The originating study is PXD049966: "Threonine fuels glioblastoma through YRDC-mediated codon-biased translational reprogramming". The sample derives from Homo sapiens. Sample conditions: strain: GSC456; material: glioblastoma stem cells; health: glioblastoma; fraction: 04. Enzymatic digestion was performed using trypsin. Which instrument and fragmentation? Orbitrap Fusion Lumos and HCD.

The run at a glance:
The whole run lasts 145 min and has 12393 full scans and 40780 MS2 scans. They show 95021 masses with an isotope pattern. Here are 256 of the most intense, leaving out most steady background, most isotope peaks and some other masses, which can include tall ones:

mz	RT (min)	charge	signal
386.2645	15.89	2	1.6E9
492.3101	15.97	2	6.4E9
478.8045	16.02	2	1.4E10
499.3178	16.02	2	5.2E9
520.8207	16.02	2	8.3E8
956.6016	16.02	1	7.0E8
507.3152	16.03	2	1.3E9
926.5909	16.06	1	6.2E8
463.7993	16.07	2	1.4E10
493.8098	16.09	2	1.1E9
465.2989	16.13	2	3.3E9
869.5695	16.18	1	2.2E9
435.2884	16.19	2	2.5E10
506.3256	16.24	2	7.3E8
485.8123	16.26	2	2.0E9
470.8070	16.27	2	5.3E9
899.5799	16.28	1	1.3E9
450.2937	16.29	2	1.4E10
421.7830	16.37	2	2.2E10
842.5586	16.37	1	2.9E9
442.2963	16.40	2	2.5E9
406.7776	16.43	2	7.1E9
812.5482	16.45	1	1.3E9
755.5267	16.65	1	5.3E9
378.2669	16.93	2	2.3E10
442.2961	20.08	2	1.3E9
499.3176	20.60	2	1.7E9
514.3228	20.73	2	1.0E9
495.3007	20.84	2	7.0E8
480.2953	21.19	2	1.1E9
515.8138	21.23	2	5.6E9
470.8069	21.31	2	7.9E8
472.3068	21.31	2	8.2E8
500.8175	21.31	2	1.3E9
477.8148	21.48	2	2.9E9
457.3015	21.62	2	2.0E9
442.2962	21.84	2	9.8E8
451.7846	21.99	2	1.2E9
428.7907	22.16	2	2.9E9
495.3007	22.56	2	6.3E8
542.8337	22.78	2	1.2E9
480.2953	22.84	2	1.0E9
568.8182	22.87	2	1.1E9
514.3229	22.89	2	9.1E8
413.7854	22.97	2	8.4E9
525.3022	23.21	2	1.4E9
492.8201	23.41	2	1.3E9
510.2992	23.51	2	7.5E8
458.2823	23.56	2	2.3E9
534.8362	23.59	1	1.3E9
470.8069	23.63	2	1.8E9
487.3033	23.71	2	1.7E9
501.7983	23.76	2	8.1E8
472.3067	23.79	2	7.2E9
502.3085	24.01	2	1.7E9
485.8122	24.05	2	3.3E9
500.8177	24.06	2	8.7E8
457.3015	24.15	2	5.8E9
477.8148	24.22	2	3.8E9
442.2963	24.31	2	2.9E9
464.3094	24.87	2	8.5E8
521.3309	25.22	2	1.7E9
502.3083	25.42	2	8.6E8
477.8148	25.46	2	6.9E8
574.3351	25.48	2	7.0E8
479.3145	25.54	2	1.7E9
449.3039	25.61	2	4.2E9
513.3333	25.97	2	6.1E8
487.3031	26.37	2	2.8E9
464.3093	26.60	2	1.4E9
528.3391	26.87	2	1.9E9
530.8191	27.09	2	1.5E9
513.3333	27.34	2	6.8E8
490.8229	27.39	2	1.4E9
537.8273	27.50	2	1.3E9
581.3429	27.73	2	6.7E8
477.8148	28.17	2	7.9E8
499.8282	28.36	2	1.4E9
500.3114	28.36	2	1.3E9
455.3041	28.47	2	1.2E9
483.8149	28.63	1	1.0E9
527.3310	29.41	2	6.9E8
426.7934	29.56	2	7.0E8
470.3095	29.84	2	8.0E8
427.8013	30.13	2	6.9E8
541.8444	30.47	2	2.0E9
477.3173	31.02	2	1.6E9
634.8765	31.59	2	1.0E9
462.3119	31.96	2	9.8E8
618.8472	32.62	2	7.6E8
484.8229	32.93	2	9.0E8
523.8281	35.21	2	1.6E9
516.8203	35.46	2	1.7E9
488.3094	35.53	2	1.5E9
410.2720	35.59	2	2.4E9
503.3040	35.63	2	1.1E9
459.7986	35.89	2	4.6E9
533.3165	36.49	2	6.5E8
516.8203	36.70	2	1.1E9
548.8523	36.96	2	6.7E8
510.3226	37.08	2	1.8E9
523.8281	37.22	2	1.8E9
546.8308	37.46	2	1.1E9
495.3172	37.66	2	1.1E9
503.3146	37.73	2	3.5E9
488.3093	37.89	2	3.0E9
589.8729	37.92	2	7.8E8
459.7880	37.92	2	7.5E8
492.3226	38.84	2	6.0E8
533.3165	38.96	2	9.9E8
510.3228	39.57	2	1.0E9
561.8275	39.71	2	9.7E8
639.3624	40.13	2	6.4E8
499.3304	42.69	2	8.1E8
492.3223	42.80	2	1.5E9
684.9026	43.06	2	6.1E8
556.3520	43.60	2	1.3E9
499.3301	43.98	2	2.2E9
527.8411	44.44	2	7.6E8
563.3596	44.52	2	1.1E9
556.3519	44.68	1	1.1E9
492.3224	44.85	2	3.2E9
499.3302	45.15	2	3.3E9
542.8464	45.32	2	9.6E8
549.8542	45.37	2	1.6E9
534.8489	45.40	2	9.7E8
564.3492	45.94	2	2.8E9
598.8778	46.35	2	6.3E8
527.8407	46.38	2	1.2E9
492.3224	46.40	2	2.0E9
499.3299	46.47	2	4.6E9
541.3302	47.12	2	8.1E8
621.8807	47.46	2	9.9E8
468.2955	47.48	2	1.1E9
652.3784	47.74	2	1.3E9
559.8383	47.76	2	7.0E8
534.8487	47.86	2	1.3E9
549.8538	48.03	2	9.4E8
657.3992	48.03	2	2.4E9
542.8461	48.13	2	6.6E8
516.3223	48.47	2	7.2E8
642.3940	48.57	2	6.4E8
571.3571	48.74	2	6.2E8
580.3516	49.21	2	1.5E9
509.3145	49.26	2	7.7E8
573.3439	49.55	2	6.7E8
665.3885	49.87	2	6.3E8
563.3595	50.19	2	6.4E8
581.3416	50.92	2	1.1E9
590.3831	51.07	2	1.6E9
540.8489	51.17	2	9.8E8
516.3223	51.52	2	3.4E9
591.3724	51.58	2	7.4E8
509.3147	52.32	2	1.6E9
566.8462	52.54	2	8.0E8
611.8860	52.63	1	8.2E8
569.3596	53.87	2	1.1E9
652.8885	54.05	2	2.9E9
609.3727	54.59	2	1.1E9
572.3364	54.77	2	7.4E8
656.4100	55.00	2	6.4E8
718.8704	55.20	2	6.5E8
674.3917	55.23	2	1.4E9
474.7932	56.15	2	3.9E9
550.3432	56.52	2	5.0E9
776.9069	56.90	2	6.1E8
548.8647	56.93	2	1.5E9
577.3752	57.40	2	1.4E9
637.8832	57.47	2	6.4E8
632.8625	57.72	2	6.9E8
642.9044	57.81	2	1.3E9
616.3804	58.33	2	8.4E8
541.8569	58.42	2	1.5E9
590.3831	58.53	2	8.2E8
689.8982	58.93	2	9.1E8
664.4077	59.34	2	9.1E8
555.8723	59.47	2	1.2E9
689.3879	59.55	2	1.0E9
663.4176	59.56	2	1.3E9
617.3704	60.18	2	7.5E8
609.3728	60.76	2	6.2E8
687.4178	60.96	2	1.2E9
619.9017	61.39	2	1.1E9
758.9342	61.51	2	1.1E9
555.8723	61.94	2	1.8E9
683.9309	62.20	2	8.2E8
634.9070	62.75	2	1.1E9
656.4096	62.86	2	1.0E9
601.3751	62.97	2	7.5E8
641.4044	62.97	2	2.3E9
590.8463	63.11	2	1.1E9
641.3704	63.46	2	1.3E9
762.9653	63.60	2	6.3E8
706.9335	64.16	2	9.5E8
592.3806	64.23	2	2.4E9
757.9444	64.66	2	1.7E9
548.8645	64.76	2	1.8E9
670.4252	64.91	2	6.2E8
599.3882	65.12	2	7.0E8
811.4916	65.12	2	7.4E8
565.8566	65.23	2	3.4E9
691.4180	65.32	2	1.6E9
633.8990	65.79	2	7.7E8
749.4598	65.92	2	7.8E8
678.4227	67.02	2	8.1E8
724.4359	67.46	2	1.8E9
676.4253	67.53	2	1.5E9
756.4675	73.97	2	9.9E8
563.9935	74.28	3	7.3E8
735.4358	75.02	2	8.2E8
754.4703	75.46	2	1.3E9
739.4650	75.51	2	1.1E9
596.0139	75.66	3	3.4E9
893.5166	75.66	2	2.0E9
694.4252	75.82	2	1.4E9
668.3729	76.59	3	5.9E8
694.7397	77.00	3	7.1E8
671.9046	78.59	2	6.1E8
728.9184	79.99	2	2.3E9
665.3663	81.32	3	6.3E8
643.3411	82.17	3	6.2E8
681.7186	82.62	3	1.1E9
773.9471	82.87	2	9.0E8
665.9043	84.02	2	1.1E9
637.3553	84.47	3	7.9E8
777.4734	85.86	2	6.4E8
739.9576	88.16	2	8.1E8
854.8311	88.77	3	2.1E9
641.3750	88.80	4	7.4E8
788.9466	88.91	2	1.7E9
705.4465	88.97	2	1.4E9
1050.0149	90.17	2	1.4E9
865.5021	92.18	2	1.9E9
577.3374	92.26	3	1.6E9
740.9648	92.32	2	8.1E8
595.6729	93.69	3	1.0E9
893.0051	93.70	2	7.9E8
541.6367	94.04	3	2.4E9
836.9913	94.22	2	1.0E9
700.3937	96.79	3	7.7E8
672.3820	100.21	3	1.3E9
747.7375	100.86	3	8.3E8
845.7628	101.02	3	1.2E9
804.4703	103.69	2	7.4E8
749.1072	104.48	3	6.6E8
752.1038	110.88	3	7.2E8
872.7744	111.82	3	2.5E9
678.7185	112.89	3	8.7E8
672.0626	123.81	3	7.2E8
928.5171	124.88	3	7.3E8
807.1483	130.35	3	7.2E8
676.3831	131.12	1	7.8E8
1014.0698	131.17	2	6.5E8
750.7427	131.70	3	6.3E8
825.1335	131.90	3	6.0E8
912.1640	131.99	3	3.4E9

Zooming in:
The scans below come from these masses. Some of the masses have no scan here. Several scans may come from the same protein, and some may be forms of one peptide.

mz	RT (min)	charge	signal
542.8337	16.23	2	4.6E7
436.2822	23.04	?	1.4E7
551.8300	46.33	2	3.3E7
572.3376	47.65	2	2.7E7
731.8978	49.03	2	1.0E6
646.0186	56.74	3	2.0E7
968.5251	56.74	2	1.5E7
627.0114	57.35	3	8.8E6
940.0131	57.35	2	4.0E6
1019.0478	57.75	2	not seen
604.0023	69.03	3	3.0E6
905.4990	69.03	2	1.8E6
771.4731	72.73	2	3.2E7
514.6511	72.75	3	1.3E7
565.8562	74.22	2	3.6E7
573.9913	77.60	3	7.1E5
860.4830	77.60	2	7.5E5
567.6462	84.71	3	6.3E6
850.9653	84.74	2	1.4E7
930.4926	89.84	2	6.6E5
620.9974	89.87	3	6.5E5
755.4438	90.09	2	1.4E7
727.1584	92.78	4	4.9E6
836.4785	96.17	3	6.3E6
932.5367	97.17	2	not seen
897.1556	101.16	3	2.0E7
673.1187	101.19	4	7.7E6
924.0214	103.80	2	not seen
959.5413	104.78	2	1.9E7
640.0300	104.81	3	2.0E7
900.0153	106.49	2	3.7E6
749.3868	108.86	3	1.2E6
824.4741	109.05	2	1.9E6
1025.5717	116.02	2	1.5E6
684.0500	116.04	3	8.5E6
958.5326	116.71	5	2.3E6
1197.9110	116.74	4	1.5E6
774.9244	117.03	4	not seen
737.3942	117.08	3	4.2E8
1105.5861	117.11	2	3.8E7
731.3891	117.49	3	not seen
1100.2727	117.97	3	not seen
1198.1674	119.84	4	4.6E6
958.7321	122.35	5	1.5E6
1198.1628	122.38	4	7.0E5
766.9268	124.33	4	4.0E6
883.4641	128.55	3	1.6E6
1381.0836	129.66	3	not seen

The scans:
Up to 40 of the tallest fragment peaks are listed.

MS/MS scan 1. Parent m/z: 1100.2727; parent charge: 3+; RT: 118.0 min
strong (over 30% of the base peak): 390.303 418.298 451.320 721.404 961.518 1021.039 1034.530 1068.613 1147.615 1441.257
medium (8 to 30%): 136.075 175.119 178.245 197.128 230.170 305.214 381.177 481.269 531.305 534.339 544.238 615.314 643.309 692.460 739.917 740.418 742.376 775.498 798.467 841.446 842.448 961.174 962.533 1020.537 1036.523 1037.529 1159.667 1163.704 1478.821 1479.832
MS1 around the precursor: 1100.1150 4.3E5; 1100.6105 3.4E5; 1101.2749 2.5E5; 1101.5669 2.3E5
Leading candidate: none found

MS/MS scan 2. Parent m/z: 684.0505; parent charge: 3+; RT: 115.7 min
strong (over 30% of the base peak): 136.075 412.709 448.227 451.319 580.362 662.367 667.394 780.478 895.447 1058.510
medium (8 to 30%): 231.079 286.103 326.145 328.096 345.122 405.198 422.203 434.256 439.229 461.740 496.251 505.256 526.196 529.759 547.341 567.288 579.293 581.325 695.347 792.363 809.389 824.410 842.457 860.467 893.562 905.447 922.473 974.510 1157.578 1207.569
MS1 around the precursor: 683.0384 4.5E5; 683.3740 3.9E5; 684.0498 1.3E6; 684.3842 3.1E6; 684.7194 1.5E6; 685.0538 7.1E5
Leading candidate: (+304.21)-EFQDAYVLLSEK(+304.21), probability 99%
Ions assigned: 136.075: Imm-Y | 434.256: b1 | 451.319: y1 | 580.362: y2 | 581.325: b2 | 667.394: y3 | 780.478: y4 | 824.410: b4 | 893.562: y5 | 895.447: b5 | 1058.510: b6 | 1157.578: b7

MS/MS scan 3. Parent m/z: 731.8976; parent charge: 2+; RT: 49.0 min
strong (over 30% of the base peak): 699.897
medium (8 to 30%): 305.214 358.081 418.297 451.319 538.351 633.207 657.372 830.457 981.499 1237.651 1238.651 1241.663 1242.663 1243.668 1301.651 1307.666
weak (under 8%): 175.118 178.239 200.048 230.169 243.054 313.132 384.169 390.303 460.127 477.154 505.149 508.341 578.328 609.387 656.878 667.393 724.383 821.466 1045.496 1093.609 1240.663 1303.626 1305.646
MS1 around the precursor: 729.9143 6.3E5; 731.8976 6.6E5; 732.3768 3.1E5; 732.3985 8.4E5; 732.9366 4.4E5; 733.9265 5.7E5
Leading candidate: (+304.21)-IC(+57.02)M(+15.99)ETGK(+304.21), probability 90%
Ions assigned: 305.214: whole tag | 390.303: a1 | 418.297: b1 | 451.319: y1 | 508.341: y2 | 578.328: b2 | 609.387: y3 | 699.897: prec-CH4SO++ | 821.466: y5-CH4SO | 981.499: y6-CH4SO | 1045.496: y6

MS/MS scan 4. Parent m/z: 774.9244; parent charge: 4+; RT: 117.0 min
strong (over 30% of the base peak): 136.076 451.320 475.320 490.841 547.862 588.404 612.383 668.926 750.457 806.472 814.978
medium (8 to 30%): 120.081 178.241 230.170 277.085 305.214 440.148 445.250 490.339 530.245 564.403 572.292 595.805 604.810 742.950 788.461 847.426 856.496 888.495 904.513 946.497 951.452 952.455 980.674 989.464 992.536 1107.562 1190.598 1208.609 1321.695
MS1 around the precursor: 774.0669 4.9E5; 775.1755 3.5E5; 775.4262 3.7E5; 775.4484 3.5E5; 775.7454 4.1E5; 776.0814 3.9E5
Leading candidate: (+304.21)-GIIW(+31.99)GEDTLM(+15.99)EYLENPK(+304.21)K(+304.21), probability 90%
Ions assigned: 136.076: Imm-Y | 277.085: int(M(+15.99)E) | 305.214: whole tag | 440.148: int(M(+15.99)EY) | 451.320: y1 | 475.320: b2 | 490.841: y3++ | 547.862: y4++ | 588.404: b3 | 612.383: y5++ | 668.926: y6++ | 750.457: y7++ | 788.461: b4-H2O | 806.472: b4 | 814.978: y8++ | 856.496: y9-CH4SO++ | 888.495: y9++ | 980.674: y3 | 992.536: b6 | 1107.562: b7 | 1190.598: b8-H2O | 1208.609: b8 | 1321.695: b9

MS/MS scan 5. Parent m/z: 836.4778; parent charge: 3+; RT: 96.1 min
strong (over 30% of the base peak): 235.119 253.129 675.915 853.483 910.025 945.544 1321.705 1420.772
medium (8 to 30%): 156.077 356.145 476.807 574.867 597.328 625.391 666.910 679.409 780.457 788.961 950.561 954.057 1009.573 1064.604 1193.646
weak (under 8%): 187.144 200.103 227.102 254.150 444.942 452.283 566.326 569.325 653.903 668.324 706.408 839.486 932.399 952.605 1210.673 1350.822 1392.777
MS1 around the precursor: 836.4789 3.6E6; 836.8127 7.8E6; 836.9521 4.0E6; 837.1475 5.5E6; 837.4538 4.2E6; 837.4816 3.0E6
Leading candidate: (+304.21)-QSK(+304.21)PVTTPEEIAQVATIS, probability 99%
Ions assigned: 200.103: int(AQ) | 227.102: int(PE) | 356.145: int(PEE) | 476.807: b3++ | 574.867: b5++ | 625.391: b6++ | 666.910: b7-H2O++ | 668.324: int(PEEIAQ) | 675.915: b7++ | 780.457: b9-NH3++ | 788.961: b9++ | 853.483: b10++ | 910.025: b11++ | 945.544: b12++ | 952.605: b3 | 1009.573: b13++ | 1350.822: b7

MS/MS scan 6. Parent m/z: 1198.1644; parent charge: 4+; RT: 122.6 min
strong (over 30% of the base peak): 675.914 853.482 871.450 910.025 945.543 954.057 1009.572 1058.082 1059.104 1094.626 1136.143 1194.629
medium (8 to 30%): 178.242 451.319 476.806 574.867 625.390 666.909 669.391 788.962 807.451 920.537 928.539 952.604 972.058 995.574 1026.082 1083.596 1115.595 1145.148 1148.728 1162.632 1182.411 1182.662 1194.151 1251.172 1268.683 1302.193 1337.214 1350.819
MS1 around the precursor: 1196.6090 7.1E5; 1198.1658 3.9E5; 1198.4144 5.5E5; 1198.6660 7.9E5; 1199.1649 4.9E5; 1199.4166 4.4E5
Against scan 5, this peptide measures about 2282.22 Da heavier. The peaks in common include scan 5's b6++, b7, b7++, b9++, b10++, b11++, b12++ and b13++.
Leading candidate: (+304.21)-QSK(+304.21)PVTTPEEIAQVATISAN(+0.98)GDK(+304.21)EIGNIISDAM(+15.99)K(+304.21), probability 90%; (+304.21)-SQK(+304.21)PVTTPEEIAQVATISAN(+0.98)GDK(+304.21)EIGNIISDAM(+15.99)K(+304.21), probability 5%
The order of two neighbouring residues is in doubt.
Ions assigned for the leading candidate: 451.319: y1 | 476.806: b3++ | 574.867: b5++ | 625.390: b6++ | 666.909: b7-H2O++ | 669.391: y3 | 675.914: b7++ | 788.962: b9++ | 807.451: y5-CH4SO | 853.482: b10++ | 871.450: y5 | 910.025: b11++ | 920.537: y6-CH4SO | 945.543: b12++ | 952.604: b3 | 972.058: y12++ | 1009.572: b13++ | 1026.082: y14-CH4SO++ | 1058.082: y14++ | 1059.104: b14++ | 1083.596: y15-CH4SO++ | 1094.626: b15++ | 1115.595: y15++ | 1136.143: b16-H2O++ | 1145.148: b16++ | 1148.728: b5 | 1162.632: y17-CH4SO++ | 1194.629: y17++ | 1251.172: y18++ | 1268.683: y9 | 1337.214: y20++ | 1350.819: b7

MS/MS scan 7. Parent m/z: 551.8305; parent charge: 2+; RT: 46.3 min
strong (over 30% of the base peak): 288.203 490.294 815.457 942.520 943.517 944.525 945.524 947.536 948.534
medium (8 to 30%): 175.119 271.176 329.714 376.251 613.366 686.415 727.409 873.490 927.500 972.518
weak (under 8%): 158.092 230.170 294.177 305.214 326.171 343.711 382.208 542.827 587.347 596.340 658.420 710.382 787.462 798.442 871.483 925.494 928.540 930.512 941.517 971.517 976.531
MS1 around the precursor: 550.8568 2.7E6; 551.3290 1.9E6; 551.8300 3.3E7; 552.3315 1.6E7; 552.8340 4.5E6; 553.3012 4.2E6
Leading candidate: (+304.21)-ANPVEIR, probability 99%
Ions assigned: 158.092: y1-NH3 | 175.119: y1 | 271.176: y2-NH3 | 288.203: y2 | 305.214: whole tag | 326.171: int(PVE) | 376.251: b1 | 490.294: b2 | 542.827: prec-H2O++ | 587.347: b3 | 596.340: y5-NH3 | 613.366: y5 | 658.420: a4 | 686.415: b4 | 710.382: y6-NH3 | 727.409: y6 | 787.462: a5 | 815.457: b5 | 928.540: b6

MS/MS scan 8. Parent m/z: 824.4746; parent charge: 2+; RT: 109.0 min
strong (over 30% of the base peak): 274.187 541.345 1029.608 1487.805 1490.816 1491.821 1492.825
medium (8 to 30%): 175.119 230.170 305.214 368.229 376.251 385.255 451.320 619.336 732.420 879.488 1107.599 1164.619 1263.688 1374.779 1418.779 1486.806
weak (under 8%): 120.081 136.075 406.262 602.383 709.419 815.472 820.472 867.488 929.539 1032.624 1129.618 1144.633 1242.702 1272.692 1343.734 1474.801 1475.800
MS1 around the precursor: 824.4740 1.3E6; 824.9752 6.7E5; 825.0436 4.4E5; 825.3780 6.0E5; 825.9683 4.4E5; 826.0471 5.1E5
Leading candidate: (+304.21)-AQDLFLDGVPLR, probability 99%
Ions assigned: 120.081: Imm-F | 175.119: y1 | 305.214: whole tag | 368.229: y3-NH3 | 376.251: b1 | 385.255: y3 | 541.345: y5 | 619.336: b3 | 732.420: b4 | 815.472: prec-H2O++ | 879.488: b5 | 1029.608: y9 | 1107.599: b7 | 1144.633: y10 | 1164.619: b8 | 1263.688: b9 | 1272.692: y11
Likely interfering peptide: (+304.21)-TLAETLVNLDVR/2 at m/z 824.48, with 274.187: y2 | 820.472: b5 | 929.539: y8 | 1032.624: b7 | 1129.618: y10 | 1242.702: y11 | 1374.779: b10

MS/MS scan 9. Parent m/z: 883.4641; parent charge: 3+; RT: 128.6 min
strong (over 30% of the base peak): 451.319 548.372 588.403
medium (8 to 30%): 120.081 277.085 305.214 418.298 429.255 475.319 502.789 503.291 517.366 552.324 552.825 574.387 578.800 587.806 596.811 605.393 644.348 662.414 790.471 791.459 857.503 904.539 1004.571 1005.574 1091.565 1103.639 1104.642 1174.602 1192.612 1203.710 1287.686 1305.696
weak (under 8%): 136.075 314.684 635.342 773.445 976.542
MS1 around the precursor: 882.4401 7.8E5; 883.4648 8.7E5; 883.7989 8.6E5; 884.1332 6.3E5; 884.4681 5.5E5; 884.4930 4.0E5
Relative to scan 4, this peptide measures about 448.30 Da lighter. The peaks in common include scan 4's b2, b3 and y1.
Leading candidate: (+304.21)-GIIW(+15.99)GEDTLM(+15.99)EYLENPK(+304.21), probability 90%
Ions assigned: 136.075: Imm-Y | 277.085: int(M(+15.99)E) | 305.214: whole tag | 451.319: y1 | 475.319: b2 | 548.372: y2 | 588.403: b3 | 662.414: y3 | 773.445: y4-H2O | 790.471: b4 | 791.459: y4 | 904.539: y5 | 976.542: b6 | 1091.565: b7 | 1174.602: b8-H2O | 1192.612: b8 | 1287.686: b9-H2O | 1305.696: b9

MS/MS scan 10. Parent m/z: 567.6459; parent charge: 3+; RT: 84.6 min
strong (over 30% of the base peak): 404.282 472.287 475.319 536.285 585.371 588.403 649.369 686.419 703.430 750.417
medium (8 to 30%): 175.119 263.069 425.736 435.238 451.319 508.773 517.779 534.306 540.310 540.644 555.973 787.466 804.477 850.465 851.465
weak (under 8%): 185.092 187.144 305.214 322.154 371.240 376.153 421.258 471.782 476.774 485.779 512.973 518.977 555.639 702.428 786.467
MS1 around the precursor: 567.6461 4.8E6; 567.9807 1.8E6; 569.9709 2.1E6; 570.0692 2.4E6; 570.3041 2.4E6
Leading candidate: (+304.21)-VALDM(+15.99)TTLTIM(+15.99)R, probability 99%
Ions assigned: 175.119: y1 | 263.069: int(DM(+15.99)) | 305.214: whole tag | 322.154: y2 | 371.240: y3-CH4SO | 376.153: int(LDM(+15.99)) | 404.282: b1 | 435.238: y3 | 472.287: y4-CH4SO | 475.319: b2 | 536.285: y4 | 585.371: y5-CH4SO | 588.403: b3 | 649.369: y5 | 686.419: y6-CH4SO | 703.430: b4 | 750.417: y6 | 786.467: b5-CH4SO | 787.466: y7-CH4SO | 850.465: b5 | 851.465: y7

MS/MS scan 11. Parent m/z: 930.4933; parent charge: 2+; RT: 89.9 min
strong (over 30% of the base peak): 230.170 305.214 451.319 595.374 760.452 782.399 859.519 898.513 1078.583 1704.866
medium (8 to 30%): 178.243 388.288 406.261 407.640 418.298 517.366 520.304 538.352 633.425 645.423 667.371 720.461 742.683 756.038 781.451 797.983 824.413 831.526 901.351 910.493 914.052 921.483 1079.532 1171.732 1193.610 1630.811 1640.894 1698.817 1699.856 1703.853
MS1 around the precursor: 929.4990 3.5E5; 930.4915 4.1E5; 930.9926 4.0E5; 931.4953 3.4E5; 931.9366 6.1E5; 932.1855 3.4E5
Leading candidate: (+304.21)-TNFDPAEWGSK(+304.21), probability 99%
Ions assigned: 305.214: whole tag | 406.261: b1 | 451.319: y1 | 520.304: b2 | 538.352: y2 | 595.374: y3 | 667.371: b3 | 781.451: y4 | 782.399: b4 | 910.493: y5 | 921.483: prec-H2O++ | 1078.583: y7 | 1079.532: b7 | 1193.610: y8

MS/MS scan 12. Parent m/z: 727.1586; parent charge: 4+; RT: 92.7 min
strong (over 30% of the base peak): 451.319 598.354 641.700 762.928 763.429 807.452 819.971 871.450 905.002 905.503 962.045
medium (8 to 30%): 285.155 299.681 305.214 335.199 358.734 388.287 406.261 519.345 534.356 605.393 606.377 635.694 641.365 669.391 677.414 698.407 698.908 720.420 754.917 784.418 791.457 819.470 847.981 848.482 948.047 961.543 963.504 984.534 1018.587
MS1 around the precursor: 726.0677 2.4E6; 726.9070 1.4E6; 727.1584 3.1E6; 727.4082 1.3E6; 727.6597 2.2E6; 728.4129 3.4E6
Compared with scan 6, the neutral mass is about 1884.02 Da lighter. Recurring here: scan 6's y1, y3 and y5.
Leading candidate: (+304.21)-TISANGDK(+304.21)EIGNIISDAM(+15.99)K(+304.21), probability 99%
Ions assigned: 285.155: int(IGN) | 299.681: y2++ | 305.214: whole tag | 335.199: y3++ | 406.261: b1 | 451.319: y1 | 519.345: b2 | 534.356: y2-CH4SO | 598.354: y2 | 605.393: y3-CH4SO | 606.377: b3 | 669.391: y3 | 677.414: b4 | 698.407: b8++ | 698.908: b8++ M+1 | 720.420: y4-CH4SO | 762.928: b9++ | 763.429: b9++ M+1 | 784.418: y4 | 791.457: b5 | 807.452: y5-CH4SO | 819.470: b10++ | 819.971: b10++ M+1 | 847.981: b11++ | 848.482: b6 | 871.450: y5 | 905.002: b12++ | 905.503: b12++ M+1 | 961.543: b13++ | 962.045: b13++ M+1 | 963.504: b7 | 984.534: y6

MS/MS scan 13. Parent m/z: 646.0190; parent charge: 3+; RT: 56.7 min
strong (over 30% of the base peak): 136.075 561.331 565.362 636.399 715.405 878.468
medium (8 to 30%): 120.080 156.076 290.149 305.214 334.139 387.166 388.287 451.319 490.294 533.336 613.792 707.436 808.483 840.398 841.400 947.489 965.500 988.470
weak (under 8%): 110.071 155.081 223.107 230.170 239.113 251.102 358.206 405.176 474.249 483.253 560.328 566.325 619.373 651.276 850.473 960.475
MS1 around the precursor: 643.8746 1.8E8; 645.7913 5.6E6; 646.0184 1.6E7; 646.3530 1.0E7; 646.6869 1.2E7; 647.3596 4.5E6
Leading candidate: (+304.21)-GQAPGYSYTAANK(+304.21), probability 99%
Ions assigned: 136.075: Imm-Y | 155.081: int(PG) | 223.107: int(YS-CO) | 251.102: int(YS) | 305.214: whole tag | 405.176: int(PGYS) | 451.319: y1 | 490.294: b2 | 533.336: a3 | 561.331: b3 | 565.362: y2 | 619.373: y3-NH3 | 636.399: y3 | 707.436: y4 | 715.405: b5 | 808.483: y5 | 850.473: a6 | 878.468: b6 | 947.489: b7-H2O | 965.500: b7

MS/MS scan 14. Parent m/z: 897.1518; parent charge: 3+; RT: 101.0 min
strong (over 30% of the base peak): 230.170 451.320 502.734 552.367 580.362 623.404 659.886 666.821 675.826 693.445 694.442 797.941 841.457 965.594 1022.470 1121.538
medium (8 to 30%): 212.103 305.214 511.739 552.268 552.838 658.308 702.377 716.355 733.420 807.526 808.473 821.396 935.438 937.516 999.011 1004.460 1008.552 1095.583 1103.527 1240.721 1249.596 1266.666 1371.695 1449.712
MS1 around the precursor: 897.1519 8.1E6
Leading candidate: (+304.21)-DETGNNSVQTVFQGTLAATK(+304.21), probability 99%
Ions assigned: 305.214: whole tag | 451.320: y1 | 552.367: y2 | 623.404: y3 | 694.442: y4 | 807.526: y5 | 821.396: b5 | 935.438: b6 | 965.594: y7 | 1004.460: b7-H2O | 1022.470: b7 | 1103.527: b8-H2O | 1121.538: b8 | 1240.721: y9 | 1249.596: b9 | 1449.712: b11

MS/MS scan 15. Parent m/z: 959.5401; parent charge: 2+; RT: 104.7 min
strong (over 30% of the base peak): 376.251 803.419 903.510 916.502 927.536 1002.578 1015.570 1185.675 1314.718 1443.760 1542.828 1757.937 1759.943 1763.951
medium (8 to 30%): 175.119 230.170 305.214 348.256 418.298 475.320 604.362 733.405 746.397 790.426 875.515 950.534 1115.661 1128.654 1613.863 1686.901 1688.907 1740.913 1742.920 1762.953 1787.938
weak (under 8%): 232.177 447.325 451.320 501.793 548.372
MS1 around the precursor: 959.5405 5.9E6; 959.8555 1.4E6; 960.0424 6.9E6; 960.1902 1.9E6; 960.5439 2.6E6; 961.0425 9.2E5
Leading candidate: (+304.21)-AVEEGIVLGGGC(+57.02)ALLR, probability 99%
Ions assigned: 175.119: y1 | 305.214: whole tag | 348.256: a1 | 376.251: b1 | 447.325: a2 | 475.320: b2 | 604.362: b3 | 733.405: b4 | 746.397: y7 | 790.426: b5 | 803.419: y8 | 875.515: a6 | 903.510: b6 | 916.502: y9 | 950.534: prec-H2O++ | 1002.578: b7 | 1015.570: y10 | 1115.661: b8 | 1128.654: y11 | 1185.675: y12 | 1314.718: y13 | 1443.760: y14 | 1542.828: y15

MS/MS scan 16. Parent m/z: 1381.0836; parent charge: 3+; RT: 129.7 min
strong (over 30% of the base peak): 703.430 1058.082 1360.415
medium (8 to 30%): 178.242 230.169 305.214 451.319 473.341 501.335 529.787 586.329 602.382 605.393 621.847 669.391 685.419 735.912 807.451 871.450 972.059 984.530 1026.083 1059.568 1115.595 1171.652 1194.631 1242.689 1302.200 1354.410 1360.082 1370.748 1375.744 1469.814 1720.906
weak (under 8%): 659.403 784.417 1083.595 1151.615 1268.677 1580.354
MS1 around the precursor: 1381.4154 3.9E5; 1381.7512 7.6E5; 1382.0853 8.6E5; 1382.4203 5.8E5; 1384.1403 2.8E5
Compared with scan 12, the neutral mass is about 1235.62 Da heavier. Recurring here: that scan's y1, y3, y4, y5 and y6.
Leading candidate: (+304.21)-PVTTPEEIAQVATISANGDK(+304.21)EIGNIISDAM(+15.99)K(+304.21), probability 99%
Ions assigned: 305.214: whole tag | 451.319: y1 | 473.341: a2 | 501.335: b2 | 602.382: b3 | 605.393: y3-CH4SO | 669.391: y3 | 685.419: b4-H2O | 703.430: b4 | 784.417: y4 | 807.451: y5-CH4SO | 871.450: y5 | 972.059: y12++ | 984.530: y6 | 1026.083: y14-CH4SO++ | 1058.082: y14++ | 1171.652: b8 | 1194.631: y8-NH3 | 1242.689: b9 | 1268.677: y9 | 1370.748: b10 | 1469.814: b11

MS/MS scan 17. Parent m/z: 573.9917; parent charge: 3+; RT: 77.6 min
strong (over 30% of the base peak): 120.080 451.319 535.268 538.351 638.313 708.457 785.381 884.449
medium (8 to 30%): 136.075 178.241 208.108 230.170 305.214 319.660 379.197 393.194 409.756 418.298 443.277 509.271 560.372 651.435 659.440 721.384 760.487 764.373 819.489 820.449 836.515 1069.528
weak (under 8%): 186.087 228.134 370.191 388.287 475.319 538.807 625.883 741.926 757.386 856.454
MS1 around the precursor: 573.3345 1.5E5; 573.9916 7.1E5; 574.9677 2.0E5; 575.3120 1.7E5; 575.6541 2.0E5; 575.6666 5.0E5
Leading candidate: (+304.21)-GM(+15.99)EFVQGLSK(+304.21), probability 99%
Ions assigned: 120.080: Imm-F | 186.087: int(QG) | 228.134: int(VQ) | 305.214: whole tag | 409.756: y5-H2O++ | 451.319: y1 | 509.271: b2 | 538.351: y2 | 638.313: b3 | 651.435: y3 | 708.457: y4 | 721.384: b4-CH4SO | 757.386: a4 | 785.381: b4 | 819.489: y5-NH3 | 820.449: b5-CH4SO | 836.515: y5 | 856.454: a5 | 884.449: b5 | 1069.528: b7

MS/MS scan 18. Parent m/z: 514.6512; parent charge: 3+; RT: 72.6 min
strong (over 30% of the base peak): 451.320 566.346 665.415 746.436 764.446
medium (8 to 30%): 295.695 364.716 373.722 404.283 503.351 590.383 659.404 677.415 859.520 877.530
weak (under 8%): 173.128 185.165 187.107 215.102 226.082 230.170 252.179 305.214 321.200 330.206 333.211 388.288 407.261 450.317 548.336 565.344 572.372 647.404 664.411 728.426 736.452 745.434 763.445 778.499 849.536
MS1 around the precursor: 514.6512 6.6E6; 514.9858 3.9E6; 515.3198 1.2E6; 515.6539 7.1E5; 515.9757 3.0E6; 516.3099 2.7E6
Leading candidate: (+304.21)-VVSSSIVDK(+304.21), probability 99%
Ions assigned: 187.107: int(VS) | 215.102: int(VD) | 305.214: whole tag | 333.211: y3++ | 404.283: b1 | 451.320: y1 | 503.351: b2 | 548.336: y2-H2O | 566.346: y2 | 572.372: b3-H2O | 590.383: b3 | 647.404: y3-H2O | 659.404: b4-H2O | 665.415: y3 | 677.415: b4 | 736.452: a5 | 746.436: b5-H2O | 764.446: b5 | 778.499: y4 | 849.536: a6 | 859.520: b6-H2O | 877.530: b6

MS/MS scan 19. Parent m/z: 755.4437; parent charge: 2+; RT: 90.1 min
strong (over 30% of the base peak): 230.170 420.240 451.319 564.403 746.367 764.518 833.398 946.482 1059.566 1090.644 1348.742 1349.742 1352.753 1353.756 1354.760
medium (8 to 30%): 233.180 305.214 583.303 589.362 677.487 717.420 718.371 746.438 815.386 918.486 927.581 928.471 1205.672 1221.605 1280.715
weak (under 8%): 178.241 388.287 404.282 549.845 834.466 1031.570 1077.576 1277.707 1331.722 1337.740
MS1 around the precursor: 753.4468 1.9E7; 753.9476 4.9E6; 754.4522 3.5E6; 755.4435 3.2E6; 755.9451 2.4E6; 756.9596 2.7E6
Leading candidate: (+304.21)-DYYSLIK(+304.21), probability 99%
Ions assigned: 305.214: whole tag | 420.240: b1 | 451.319: y1 | 564.403: y2 | 583.303: b2 | 677.487: y3 | 718.371: a3 | 746.367: b3 | 746.438: prec-H2O++ | 764.518: y4 | 815.386: b4-H2O | 833.398: b4 | 918.486: a5 | 927.581: y5 | 928.471: b5-H2O | 946.482: b5 | 1031.570: a6 | 1059.566: b6 | 1090.644: y6

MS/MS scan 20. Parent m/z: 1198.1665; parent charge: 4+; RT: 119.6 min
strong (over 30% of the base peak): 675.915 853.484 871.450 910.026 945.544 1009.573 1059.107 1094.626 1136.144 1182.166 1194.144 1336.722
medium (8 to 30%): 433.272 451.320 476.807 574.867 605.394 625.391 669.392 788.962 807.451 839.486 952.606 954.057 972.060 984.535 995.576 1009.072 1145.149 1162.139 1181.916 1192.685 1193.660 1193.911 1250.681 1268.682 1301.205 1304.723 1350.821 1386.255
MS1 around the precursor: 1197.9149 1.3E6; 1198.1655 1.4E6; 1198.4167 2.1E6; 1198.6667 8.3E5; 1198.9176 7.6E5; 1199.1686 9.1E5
Leading candidate: (+304.21)-QSK(+304.21)PVTTPEEIAQVATISANGDK(+304.21)EIGNIISDAM(+15.99)K(+304.21) isolated at M+1, probability 99%
Ions assigned: 433.272: b1 | 451.320: y1 | 476.807: b3++ | 574.867: b5++ | 605.394: y3-CH4SO | 625.391: b6++ | 669.392: y3 | 675.915: b7++ | 788.962: b9++ | 807.451: y5-CH4SO | 853.484: b10++ | 871.450: y5 | 910.026: b11++ | 945.544: b12++ | 952.606: b3 | 972.060: y12++ | 984.535: y6 | 1009.573: b13++ | 1059.107: b14++ | 1094.626: b15++ | 1136.144: b16-H2O++ | 1145.149: b16++ | 1162.139: y17-CH4SO++ | 1181.916: prec-CH4SO++++ | 1182.166: prec-CH4SO++++ M+1 | 1192.685: b17-H2O++ | 1193.660: prec-NH3++++ | 1193.911: prec-NH3++++ M+1 | 1194.144: y17++ | 1250.681: y18++ | 1268.682: y9 | 1301.205: y19++ | 1304.723: y20-CH4SO++ | 1336.722: y20++ | 1350.821: b7 | 1386.255: y21++

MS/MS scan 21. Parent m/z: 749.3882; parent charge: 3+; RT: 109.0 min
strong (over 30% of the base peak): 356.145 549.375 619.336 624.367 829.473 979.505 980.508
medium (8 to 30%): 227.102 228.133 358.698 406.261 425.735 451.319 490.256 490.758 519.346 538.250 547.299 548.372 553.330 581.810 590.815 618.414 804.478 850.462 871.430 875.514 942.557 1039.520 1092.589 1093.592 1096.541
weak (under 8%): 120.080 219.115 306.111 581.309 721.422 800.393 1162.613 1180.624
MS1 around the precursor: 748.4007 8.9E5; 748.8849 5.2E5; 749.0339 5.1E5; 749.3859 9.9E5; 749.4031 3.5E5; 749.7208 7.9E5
Leading candidate: (+304.21)-TIVADAM(+15.99)QGPAAYSDLFR, probability 90%
Ions assigned: 120.080: Imm-F | 406.261: b1 | 519.346: b2 | 618.414: b3 | 800.393: y6 | 804.478: b5 | 871.430: y7 | 875.514: b6 | 1039.520: y9 | 1096.541: y10

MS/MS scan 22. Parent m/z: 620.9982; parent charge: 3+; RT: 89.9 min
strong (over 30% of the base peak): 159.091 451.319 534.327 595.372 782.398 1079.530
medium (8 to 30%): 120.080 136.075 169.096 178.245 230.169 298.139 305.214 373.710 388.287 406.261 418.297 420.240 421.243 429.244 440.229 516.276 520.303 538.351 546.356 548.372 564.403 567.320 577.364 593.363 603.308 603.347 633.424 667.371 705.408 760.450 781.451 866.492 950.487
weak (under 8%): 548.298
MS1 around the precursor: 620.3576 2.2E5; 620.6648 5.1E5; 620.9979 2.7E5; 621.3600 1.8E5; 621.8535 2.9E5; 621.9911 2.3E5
Leading candidate: (+304.21)-TNFDPAEWGSK(+304.21) isolated at M+1, probability 99%
Ions assigned: 120.080: Imm-F | 159.091: Imm-W | 169.096: int(PA) | 298.139: int(PAE) | 305.214: whole tag | 406.261: b1 | 451.319: y1 | 520.303: b2 | 538.351: y2 | 577.364: y3-H2O | 595.372: y3 | 667.371: b3 | 781.451: y4 | 782.398: b4 | 950.487: b6 | 1079.530: b7

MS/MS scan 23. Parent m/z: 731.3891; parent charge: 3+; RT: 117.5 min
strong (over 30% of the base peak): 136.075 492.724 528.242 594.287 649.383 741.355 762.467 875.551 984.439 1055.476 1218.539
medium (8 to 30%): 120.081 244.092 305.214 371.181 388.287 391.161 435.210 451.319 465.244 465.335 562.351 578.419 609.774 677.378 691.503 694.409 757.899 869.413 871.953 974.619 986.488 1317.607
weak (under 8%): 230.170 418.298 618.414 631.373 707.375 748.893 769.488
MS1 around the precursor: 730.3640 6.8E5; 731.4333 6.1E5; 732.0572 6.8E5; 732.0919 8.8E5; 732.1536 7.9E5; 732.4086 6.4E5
Leading candidate: (+304.21)-C(+57.02)EFQDAYVLLSE(-18.01)K(+304.21), probability 80%; (+304.21)-C(+57.02)EFQDAYVLLS(-18.01)EK(+304.21), probability 10%
Too few site-determining ions to place the modification firmly.
Ions assigned for the leading candidate: 120.081: Imm-F | 136.075: Imm-Y | 244.092: int(QD) | 305.214: whole tag | 391.161: int(FQD) | 451.319: y1 | 465.244: b1 | 562.351: y2 | 594.287: b2 | 631.373: y3-H2O | 649.383: y3 | 741.355: b3 | 762.467: y4 | 869.413: b4 | 875.551: y5 | 974.619: y6 | 984.439: b5 | 1055.476: b6 | 1218.539: b7 | 1317.607: b8

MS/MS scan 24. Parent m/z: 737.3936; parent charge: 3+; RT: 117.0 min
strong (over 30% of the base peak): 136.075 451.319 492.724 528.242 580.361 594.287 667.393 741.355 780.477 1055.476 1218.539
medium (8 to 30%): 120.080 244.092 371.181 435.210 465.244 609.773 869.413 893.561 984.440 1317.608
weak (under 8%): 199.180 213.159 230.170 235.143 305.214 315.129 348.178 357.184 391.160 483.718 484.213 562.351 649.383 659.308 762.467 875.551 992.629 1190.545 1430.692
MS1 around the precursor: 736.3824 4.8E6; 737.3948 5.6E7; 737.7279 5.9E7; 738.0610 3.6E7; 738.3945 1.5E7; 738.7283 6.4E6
Compared with scan 2, the neutral mass is about 160.03 Da heavier. Recurring here: that scan's y1, y2, y3, y4 and y5. Moved by the same mass: scan 2's b1 to 594.287 (b2 here), b2 to 741.355 (b3 here), b4 to 984.440 (b5 here), b5 to 1055.476 (b6 here), b6 to 1218.539 (b7 here).
Leading candidate: (+304.21)-C(+57.02)EFQDAYVLLSEK(+304.21), probability 99%
Ions assigned: 120.080: Imm-F | 136.075: Imm-Y | 213.159: int(VL) | 244.092: int(QD) | 305.214: whole tag | 315.129: int(QDA) | 391.160: int(FQD) | 451.319: y1 | 465.244: b1 | 562.351: y2-H2O | 580.361: y2 | 594.287: b2 | 649.383: y3-H2O | 667.393: y3 | 741.355: b3 | 762.467: y4-H2O | 780.477: y4 | 869.413: b4 | 875.551: y5-H2O | 893.561: y5 | 984.440: b5 | 992.629: y6 | 1055.476: b6 | 1190.545: a7 | 1218.539: b7 | 1317.608: b8 | 1430.692: b9

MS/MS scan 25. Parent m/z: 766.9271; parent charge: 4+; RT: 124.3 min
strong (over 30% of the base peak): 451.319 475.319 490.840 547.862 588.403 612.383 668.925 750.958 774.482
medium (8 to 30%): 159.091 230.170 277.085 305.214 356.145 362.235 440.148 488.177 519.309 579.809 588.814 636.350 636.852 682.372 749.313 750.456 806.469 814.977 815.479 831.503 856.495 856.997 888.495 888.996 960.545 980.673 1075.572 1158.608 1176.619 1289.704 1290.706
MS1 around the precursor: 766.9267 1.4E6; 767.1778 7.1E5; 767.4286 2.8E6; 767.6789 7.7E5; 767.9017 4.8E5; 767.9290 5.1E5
Compared with scan 4, this peptide measures about 31.99 Da lighter. Recurring here: scan 4's y3, y3++, y4++, y5++, y6++, y7++, y8++ and y9++. Moved by the same mass: that scan's b4 to 774.482, b6 to 960.545, b7 to 1075.572, b8 to 1176.619, b9 to 1289.704.
Leading candidate: (+304.21)-GIIWGEDTLM(+15.99)EYLENPK(+304.21)K(+304.21), probability 99%
Ions assigned: 159.091: Imm-W | 277.085: int(M(+15.99)E) | 305.214: whole tag | 362.235: b1 | 440.148: int(M(+15.99)EY) | 451.319: y1 | 475.319: b2 | 488.177: int(WGED) | 490.840: y3++ | 547.862: y4++ | 588.403: b3 | 612.383: y5++ | 668.925: y6++ | 750.456: y7++ | 750.958: y7++ M+1 | 774.482: b4 | 806.469: y8-NH3++ | 814.977: y8++ | 815.479: y8++ M+1 | 831.503: b5 | 856.495: y9-CH4SO++ | 856.997: y9-CH4SO++ M+1 | 888.495: y9++ | 888.996: y9++ M+1 | 960.545: b6 | 980.673: y3 | 1075.572: b7 | 1158.608: b8-H2O | 1176.619: b8 | 1289.704: b9 | 1290.706: b9 M+1

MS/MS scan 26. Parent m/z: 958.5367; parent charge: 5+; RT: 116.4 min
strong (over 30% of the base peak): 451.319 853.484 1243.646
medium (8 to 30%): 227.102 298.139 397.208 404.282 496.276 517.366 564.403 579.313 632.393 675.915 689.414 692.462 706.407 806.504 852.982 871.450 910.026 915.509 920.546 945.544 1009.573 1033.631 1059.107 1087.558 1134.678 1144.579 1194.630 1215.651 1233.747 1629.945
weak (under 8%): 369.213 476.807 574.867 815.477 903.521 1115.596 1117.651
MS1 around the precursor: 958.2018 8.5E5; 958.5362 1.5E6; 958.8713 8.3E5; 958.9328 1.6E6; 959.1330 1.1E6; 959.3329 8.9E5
Against scan 6, the neutral mass is about 0.98 Da lighter. The peaks in common include scan 6's b7++, b10++, b11++, b12++, b13++, b14++, y1 and y5.
Leading candidate: (+304.21)-QSK(+304.21)PVTTPEEIAQVATISANGDK(+304.21)EIGNIISDAM(+15.99)K(+304.21), probability 90%
Ions assigned: 451.319: y1 | 476.807: b3++ | 496.276: int(PVTTP) | 574.867: b5++ | 675.915: b7++ | 853.484: b10++ | 871.450: y5 | 910.026: b11++ | 945.544: b12++ | 1009.573: b13++ | 1059.107: b14++ | 1194.630: y8-NH3

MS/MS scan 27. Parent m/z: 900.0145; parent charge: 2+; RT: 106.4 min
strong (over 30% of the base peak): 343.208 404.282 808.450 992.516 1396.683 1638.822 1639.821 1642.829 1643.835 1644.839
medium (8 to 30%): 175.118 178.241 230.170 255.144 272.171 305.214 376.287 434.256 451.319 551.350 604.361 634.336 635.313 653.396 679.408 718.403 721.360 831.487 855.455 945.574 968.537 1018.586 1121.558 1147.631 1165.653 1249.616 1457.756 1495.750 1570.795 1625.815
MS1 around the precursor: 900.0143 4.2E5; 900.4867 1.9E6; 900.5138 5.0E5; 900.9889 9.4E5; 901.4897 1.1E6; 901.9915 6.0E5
Leading candidate: (+304.21)-EIGNIISDAMK(+304.21), probability 90%
Ions assigned: 305.214: whole tag | 434.256: b1 | 451.319: y1 | 604.361: b3 | 653.396: y3 | 718.403: b4 | 831.487: b5 | 855.455: y5 | 968.537: y6
Likely interfering peptide: (+304.21)-VFQEPLFYEAPR/2 at m/z 900.49, with 175.118: y1 | 272.171: y2 | 343.208: y3 | 551.350: b2 | 635.313: y5 | 679.408: b3 | 808.450: b4 | 992.516: y8 | 1018.586: b6 | 1121.558: y9 | 1165.653: b7 | 1249.616: y10 | 1396.683: y11 | 1457.756: b9

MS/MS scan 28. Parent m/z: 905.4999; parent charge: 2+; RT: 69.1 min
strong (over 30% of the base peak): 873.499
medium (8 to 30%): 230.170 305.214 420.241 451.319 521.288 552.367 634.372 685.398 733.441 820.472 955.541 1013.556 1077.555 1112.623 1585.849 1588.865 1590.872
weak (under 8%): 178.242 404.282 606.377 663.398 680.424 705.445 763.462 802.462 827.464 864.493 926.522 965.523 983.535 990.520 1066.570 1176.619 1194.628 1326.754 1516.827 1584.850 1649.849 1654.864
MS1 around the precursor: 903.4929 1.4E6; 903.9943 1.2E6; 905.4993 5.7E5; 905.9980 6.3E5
Leading candidate: (+304.21)-DTLVSYM(+15.99)QTK(+304.21), probability 99%
Ions assigned: 305.214: whole tag | 420.241: b1 | 451.319: y1 | 521.288: b2 | 552.367: y2 | 606.377: a3 | 634.372: b3 | 663.398: y3-NH3 | 680.424: y3 | 705.445: a4 | 733.441: b4 | 763.462: y4-CH4SO | 802.462: b5-H2O | 820.472: b5 | 827.464: y4 | 873.499: prec-CH4SO++ | 926.522: y5-CH4SO | 955.541: a6 | 965.523: b6-H2O | 983.535: b6 | 990.520: y5 | 1013.556: y6-CH4SO | 1066.570: b7-CH4SO | 1077.555: y6 | 1112.623: y7-CH4SO | 1176.619: y7 | 1194.628: b8-CH4SO | 1326.754: y9-CH4SO

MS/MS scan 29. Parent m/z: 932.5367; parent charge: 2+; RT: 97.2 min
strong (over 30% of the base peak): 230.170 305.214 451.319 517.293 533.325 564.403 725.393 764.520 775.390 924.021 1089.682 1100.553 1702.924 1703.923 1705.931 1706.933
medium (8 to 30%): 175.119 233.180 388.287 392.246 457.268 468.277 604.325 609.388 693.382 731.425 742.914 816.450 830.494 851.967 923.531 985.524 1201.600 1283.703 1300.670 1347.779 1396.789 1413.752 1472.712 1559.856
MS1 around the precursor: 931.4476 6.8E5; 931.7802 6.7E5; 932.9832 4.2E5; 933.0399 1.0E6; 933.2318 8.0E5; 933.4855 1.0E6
Leading candidate: (+304.21)-PDSGNPLDTVLK(+304.21), probability 90%
Ions assigned: 305.214: whole tag | 451.319: y1 | 517.293: b2 | 564.403: y2 | 604.325: b3 | 764.520: y4 | 775.390: b5 | 923.531: prec-H2O++ | 924.021: prec-NH3++ | 985.524: b7 | 1089.682: y7 | 1100.553: b8 | 1201.600: b9 | 1300.670: b10 | 1347.779: y10 | 1413.752: b11

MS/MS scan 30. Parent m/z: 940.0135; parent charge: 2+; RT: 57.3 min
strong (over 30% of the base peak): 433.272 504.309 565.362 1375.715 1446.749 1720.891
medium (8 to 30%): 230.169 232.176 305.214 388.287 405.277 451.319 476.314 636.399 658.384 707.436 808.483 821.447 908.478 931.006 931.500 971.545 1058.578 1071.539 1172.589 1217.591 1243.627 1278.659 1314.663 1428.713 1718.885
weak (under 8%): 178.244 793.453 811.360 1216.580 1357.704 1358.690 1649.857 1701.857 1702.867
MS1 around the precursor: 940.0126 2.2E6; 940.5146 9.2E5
Relative to scan 13, the neutral mass is about 57.02 Da lighter. Recurring here: that scan's y1, y2, y3, y4 and y5. Moved by the same mass: that scan's b2 to 433.272 (b1 here), b3 to 504.309 (b2 here), b5 to 658.384 (b4 here), b6 to 821.447 (b5 here), b7 to 908.478 (b6 here).
Leading candidate: (+304.21)-QAPGYSYTAANK(+304.21), probability 99%
Ions assigned: 305.214: whole tag | 405.277: a1 | 433.272: b1 | 451.319: y1 | 476.314: a2 | 504.309: b2 | 565.362: y2 | 636.399: y3 | 658.384: b4 | 707.436: y4 | 793.453: a5 | 808.483: y5 | 821.447: b5 | 908.478: b6 | 931.006: prec-H2O++ | 931.500: prec-NH3++ | 971.545: y6 | 1058.578: y7 | 1071.539: b7 | 1172.589: b8 | 1243.627: b9 | 1278.659: y9 | 1314.663: b10 | 1357.704: y10-H2O | 1358.690: y10-NH3 | 1375.715: y10 | 1428.713: b11 | 1446.749: y11

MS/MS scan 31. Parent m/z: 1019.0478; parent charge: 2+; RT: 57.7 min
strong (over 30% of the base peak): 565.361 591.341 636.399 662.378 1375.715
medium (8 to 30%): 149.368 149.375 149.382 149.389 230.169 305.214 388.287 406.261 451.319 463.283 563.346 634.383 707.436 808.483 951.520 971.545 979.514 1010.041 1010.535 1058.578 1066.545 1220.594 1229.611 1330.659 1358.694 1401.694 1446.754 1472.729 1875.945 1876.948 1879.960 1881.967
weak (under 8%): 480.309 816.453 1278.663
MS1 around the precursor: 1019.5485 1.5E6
Relative to scan 13, this peptide measures about 101.05 Da heavier. The peaks in common include that scan's y1, y2, y3, y4 and y5. Moved by the same mass: scan 13's b2 to 591.341 (b3 here), b3 to 662.378 (b4 here), b5 to 816.453 (b6 here), b6 to 979.514 (b7 here), b7 to 1066.545 (b8 here).
Leading candidate: (+304.21)-TGQAPGYSYTAANK(+304.21), probability 99%
Ions assigned: 305.214: whole tag | 406.261: b1 | 451.319: y1 | 463.283: b2 | 563.346: a3 | 565.361: y2 | 591.341: b3 | 634.383: a4 | 636.399: y3 | 662.378: b4 | 707.436: y4 | 808.483: y5 | 816.453: b6 | 951.520: a7 | 971.545: y6 | 979.514: b7 | 1010.041: prec-H2O++ | 1010.535: prec-NH3++ | 1058.578: y7 | 1066.545: b8 | 1229.611: b9 | 1278.663: y9 | 1330.659: b10 | 1358.694: y10-NH3 | 1375.715: y10 | 1401.694: b11 | 1446.754: y11 | 1472.729: b12

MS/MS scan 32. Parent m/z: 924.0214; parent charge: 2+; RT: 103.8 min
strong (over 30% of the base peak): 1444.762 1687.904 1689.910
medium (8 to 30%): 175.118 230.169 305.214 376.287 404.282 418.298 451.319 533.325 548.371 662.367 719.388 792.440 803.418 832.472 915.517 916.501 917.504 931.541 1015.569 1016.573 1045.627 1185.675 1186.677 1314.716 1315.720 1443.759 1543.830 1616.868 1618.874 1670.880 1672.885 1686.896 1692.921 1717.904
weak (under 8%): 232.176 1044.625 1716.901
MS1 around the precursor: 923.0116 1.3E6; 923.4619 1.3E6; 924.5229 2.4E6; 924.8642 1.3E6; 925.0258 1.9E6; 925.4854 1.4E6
Relative to scan 15, this peptide measures about 71.04 Da lighter. Shared peaks include that scan's y1, y8, y9, y10, y12, y13 and y14. Shifted by that mass: that scan's b2 to 404.282 (b1 here), b3 to 533.325 (b2 here), b4 to 662.367 (b3 here), b5 to 719.388 (b4 here), b6 to 832.472 (b5 here).
Leading candidate: (+304.21)-VEEGIVLGGGC(+57.02)ALLR, probability 99%
Ions assigned: 175.118: y1 | 305.214: whole tag | 376.287: a1 | 404.282: b1 | 533.325: b2 | 662.367: b3 | 719.388: b4 | 803.418: y8 | 832.472: b5 | 916.501: y9 | 917.504: y9 M+1 | 931.541: b6 | 1015.569: y10 | 1016.573: y10 M+1 | 1044.625: b7 | 1045.627: b7 M+1 | 1185.675: y12 | 1314.716: y13 | 1443.759: y14

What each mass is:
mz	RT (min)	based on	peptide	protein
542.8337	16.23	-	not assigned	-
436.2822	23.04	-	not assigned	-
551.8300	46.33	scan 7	(+304.21)-ANPVEIR	HSPD1
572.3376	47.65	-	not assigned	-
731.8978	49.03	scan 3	(+304.21)-IC(+57.02)M(+15.99)ETGK(+304.21)	RNF213
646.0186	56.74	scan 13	(+304.21)-GQAPGYSYTAANK(+304.21)	CYCS
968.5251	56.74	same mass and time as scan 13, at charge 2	(+304.21)-GQAPGYSYTAANK(+304.21)	CYCS
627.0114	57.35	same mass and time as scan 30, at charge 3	(+304.21)-QAPGYSYTAANK(+304.21)	CYCS
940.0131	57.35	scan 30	(+304.21)-QAPGYSYTAANK(+304.21)	CYCS
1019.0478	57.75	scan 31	(+304.21)-TGQAPGYSYTAANK(+304.21)	CYCS
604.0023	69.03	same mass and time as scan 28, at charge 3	(+304.21)-DTLVSYM(+15.99)QTK(+304.21)	RNF213
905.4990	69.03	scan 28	(+304.21)-DTLVSYM(+15.99)QTK(+304.21)	RNF213
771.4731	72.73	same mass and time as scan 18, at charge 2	(+304.21)-VVSSSIVDK(+304.21)	PSMC6
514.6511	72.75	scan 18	(+304.21)-VVSSSIVDK(+304.21)	PSMC6
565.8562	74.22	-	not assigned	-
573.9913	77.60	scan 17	(+304.21)-GM(+15.99)EFVQGLSK(+304.21)	RNF213
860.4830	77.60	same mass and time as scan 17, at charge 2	(+304.21)-GM(+15.99)EFVQGLSK(+304.21)	RNF213
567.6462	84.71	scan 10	(+304.21)-VALDM(+15.99)TTLTIM(+15.99)R	PSMC6
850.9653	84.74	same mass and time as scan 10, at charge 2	(+304.21)-VALDM(+15.99)TTLTIM(+15.99)R	PSMC6
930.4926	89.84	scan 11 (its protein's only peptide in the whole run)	(+304.21)-TNFDPAEWGSK(+304.21)	SPA17 (rests on one peptide)
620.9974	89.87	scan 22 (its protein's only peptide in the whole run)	(+304.21)-TNFDPAEWGSK(+304.21) isolated at M+1	SPA17 (rests on one peptide)
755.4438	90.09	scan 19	(+304.21)-DYYSLIK(+304.21)	RNF213
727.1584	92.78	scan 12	(+304.21)-TISANGDK(+304.21)EIGNIISDAM(+15.99)K(+304.21)	HSPD1
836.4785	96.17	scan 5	(+304.21)-QSK(+304.21)PVTTPEEIAQVATIS	HSPD1
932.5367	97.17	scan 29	(+304.21)-PDSGNPLDTVLK(+304.21)	-
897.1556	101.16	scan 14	(+304.21)-DETGNNSVQTVFQGTLAATK(+304.21)	RNF213
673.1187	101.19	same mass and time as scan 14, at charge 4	(+304.21)-DETGNNSVQTVFQGTLAATK(+304.21)	RNF213
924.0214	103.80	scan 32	(+304.21)-VEEGIVLGGGC(+57.02)ALLR	HSPD1
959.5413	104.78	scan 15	(+304.21)-AVEEGIVLGGGC(+57.02)ALLR	HSPD1
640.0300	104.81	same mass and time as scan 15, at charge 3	(+304.21)-AVEEGIVLGGGC(+57.02)ALLR	HSPD1
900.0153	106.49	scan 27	(+304.21)-EIGNIISDAMK(+304.21)	HSPD1
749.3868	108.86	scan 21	(+304.21)-TIVADAM(+15.99)QGPAAYSDLFR	RNF213
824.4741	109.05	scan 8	(+304.21)-AQDLFLDGVPLR	RNF213
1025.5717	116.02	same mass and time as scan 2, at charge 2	(+304.21)-EFQDAYVLLSEK(+304.21)	HSPD1
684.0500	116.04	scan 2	(+304.21)-EFQDAYVLLSEK(+304.21)	HSPD1
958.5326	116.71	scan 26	(+304.21)-QSK(+304.21)PVTTPEEIAQVATISANGDK(+304.21)EIGNIISDAM(+15.99)K(+304.21)	HSPD1
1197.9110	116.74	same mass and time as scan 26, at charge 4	(+304.21)-QSK(+304.21)PVTTPEEIAQVATISANGDK(+304.21)EIGNIISDAM(+15.99)K(+304.21)	HSPD1
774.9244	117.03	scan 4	(+304.21)-GIIW(+31.99)GEDTLM(+15.99)EYLENPK(+304.21)K(+304.21)	CYCS
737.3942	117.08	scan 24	(+304.21)-C(+57.02)EFQDAYVLLSEK(+304.21)	HSPD1
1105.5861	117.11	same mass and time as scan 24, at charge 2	(+304.21)-C(+57.02)EFQDAYVLLSEK(+304.21)	HSPD1
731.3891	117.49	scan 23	(+304.21)-C(+57.02)EFQDAYVLLSE(-18.01)K(+304.21) (site uncertain)	HSPD1
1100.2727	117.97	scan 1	not assigned	-
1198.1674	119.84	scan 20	(+304.21)-QSK(+304.21)PVTTPEEIAQVATISANGDK(+304.21)EIGNIISDAM(+15.99)K(+304.21) isolated at M+1	HSPD1
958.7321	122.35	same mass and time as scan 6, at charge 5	(+304.21)-QSK(+304.21)PVTTPEEIAQVATISAN(+0.98)GDK(+304.21)EIGNIISDAM(+15.99)K(+304.21)	HSPD1
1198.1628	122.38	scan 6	(+304.21)-QSK(+304.21)PVTTPEEIAQVATISAN(+0.98)GDK(+304.21)EIGNIISDAM(+15.99)K(+304.21)	HSPD1
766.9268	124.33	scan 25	(+304.21)-GIIWGEDTLM(+15.99)EYLENPK(+304.21)K(+304.21)	CYCS
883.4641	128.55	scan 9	(+304.21)-GIIW(+15.99)GEDTLM(+15.99)EYLENPK(+304.21)	CYCS
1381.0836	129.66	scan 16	(+304.21)-PVTTPEEIAQVATISANGDK(+304.21)EIGNIISDAM(+15.99)K(+304.21)	HSPD1

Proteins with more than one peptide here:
- Scans 2, 5, 6, 7, 12, 15, 16, 20, 23, 24, 26, 27 and 32: 10 peptides of 60 kDa heat shock protein, mitochondrial (HSPD1, P10809). These scans cover residues 135-141, 158-191, 237-249 and 431-446 of its 573 residues.
- Scans 3, 8, 14, 17, 19, 21 and 28: 7 peptides of E3 ubiquitin-protein ligase RNF213 (RNF213, Q63HN8). These scans cover residues 892-911, 2728-2739, 2780-2797, 2955-2961, 3092-3098, 4288-4297 and 5160-5169 of its 5207 residues.
- Scans 4, 9, 13, 25, 30 and 31: 5 peptides of Cytochrome c (CYCS, P99999). These scans cover residues 41-54 and 57-74 of its 105 residues.
- Scans 10 and 18: 2 peptides of 26S proteasome regulatory subunit 10B (PSMC6, P62333). These scans cover residues 98-109 and 198-206 of its 389 residues.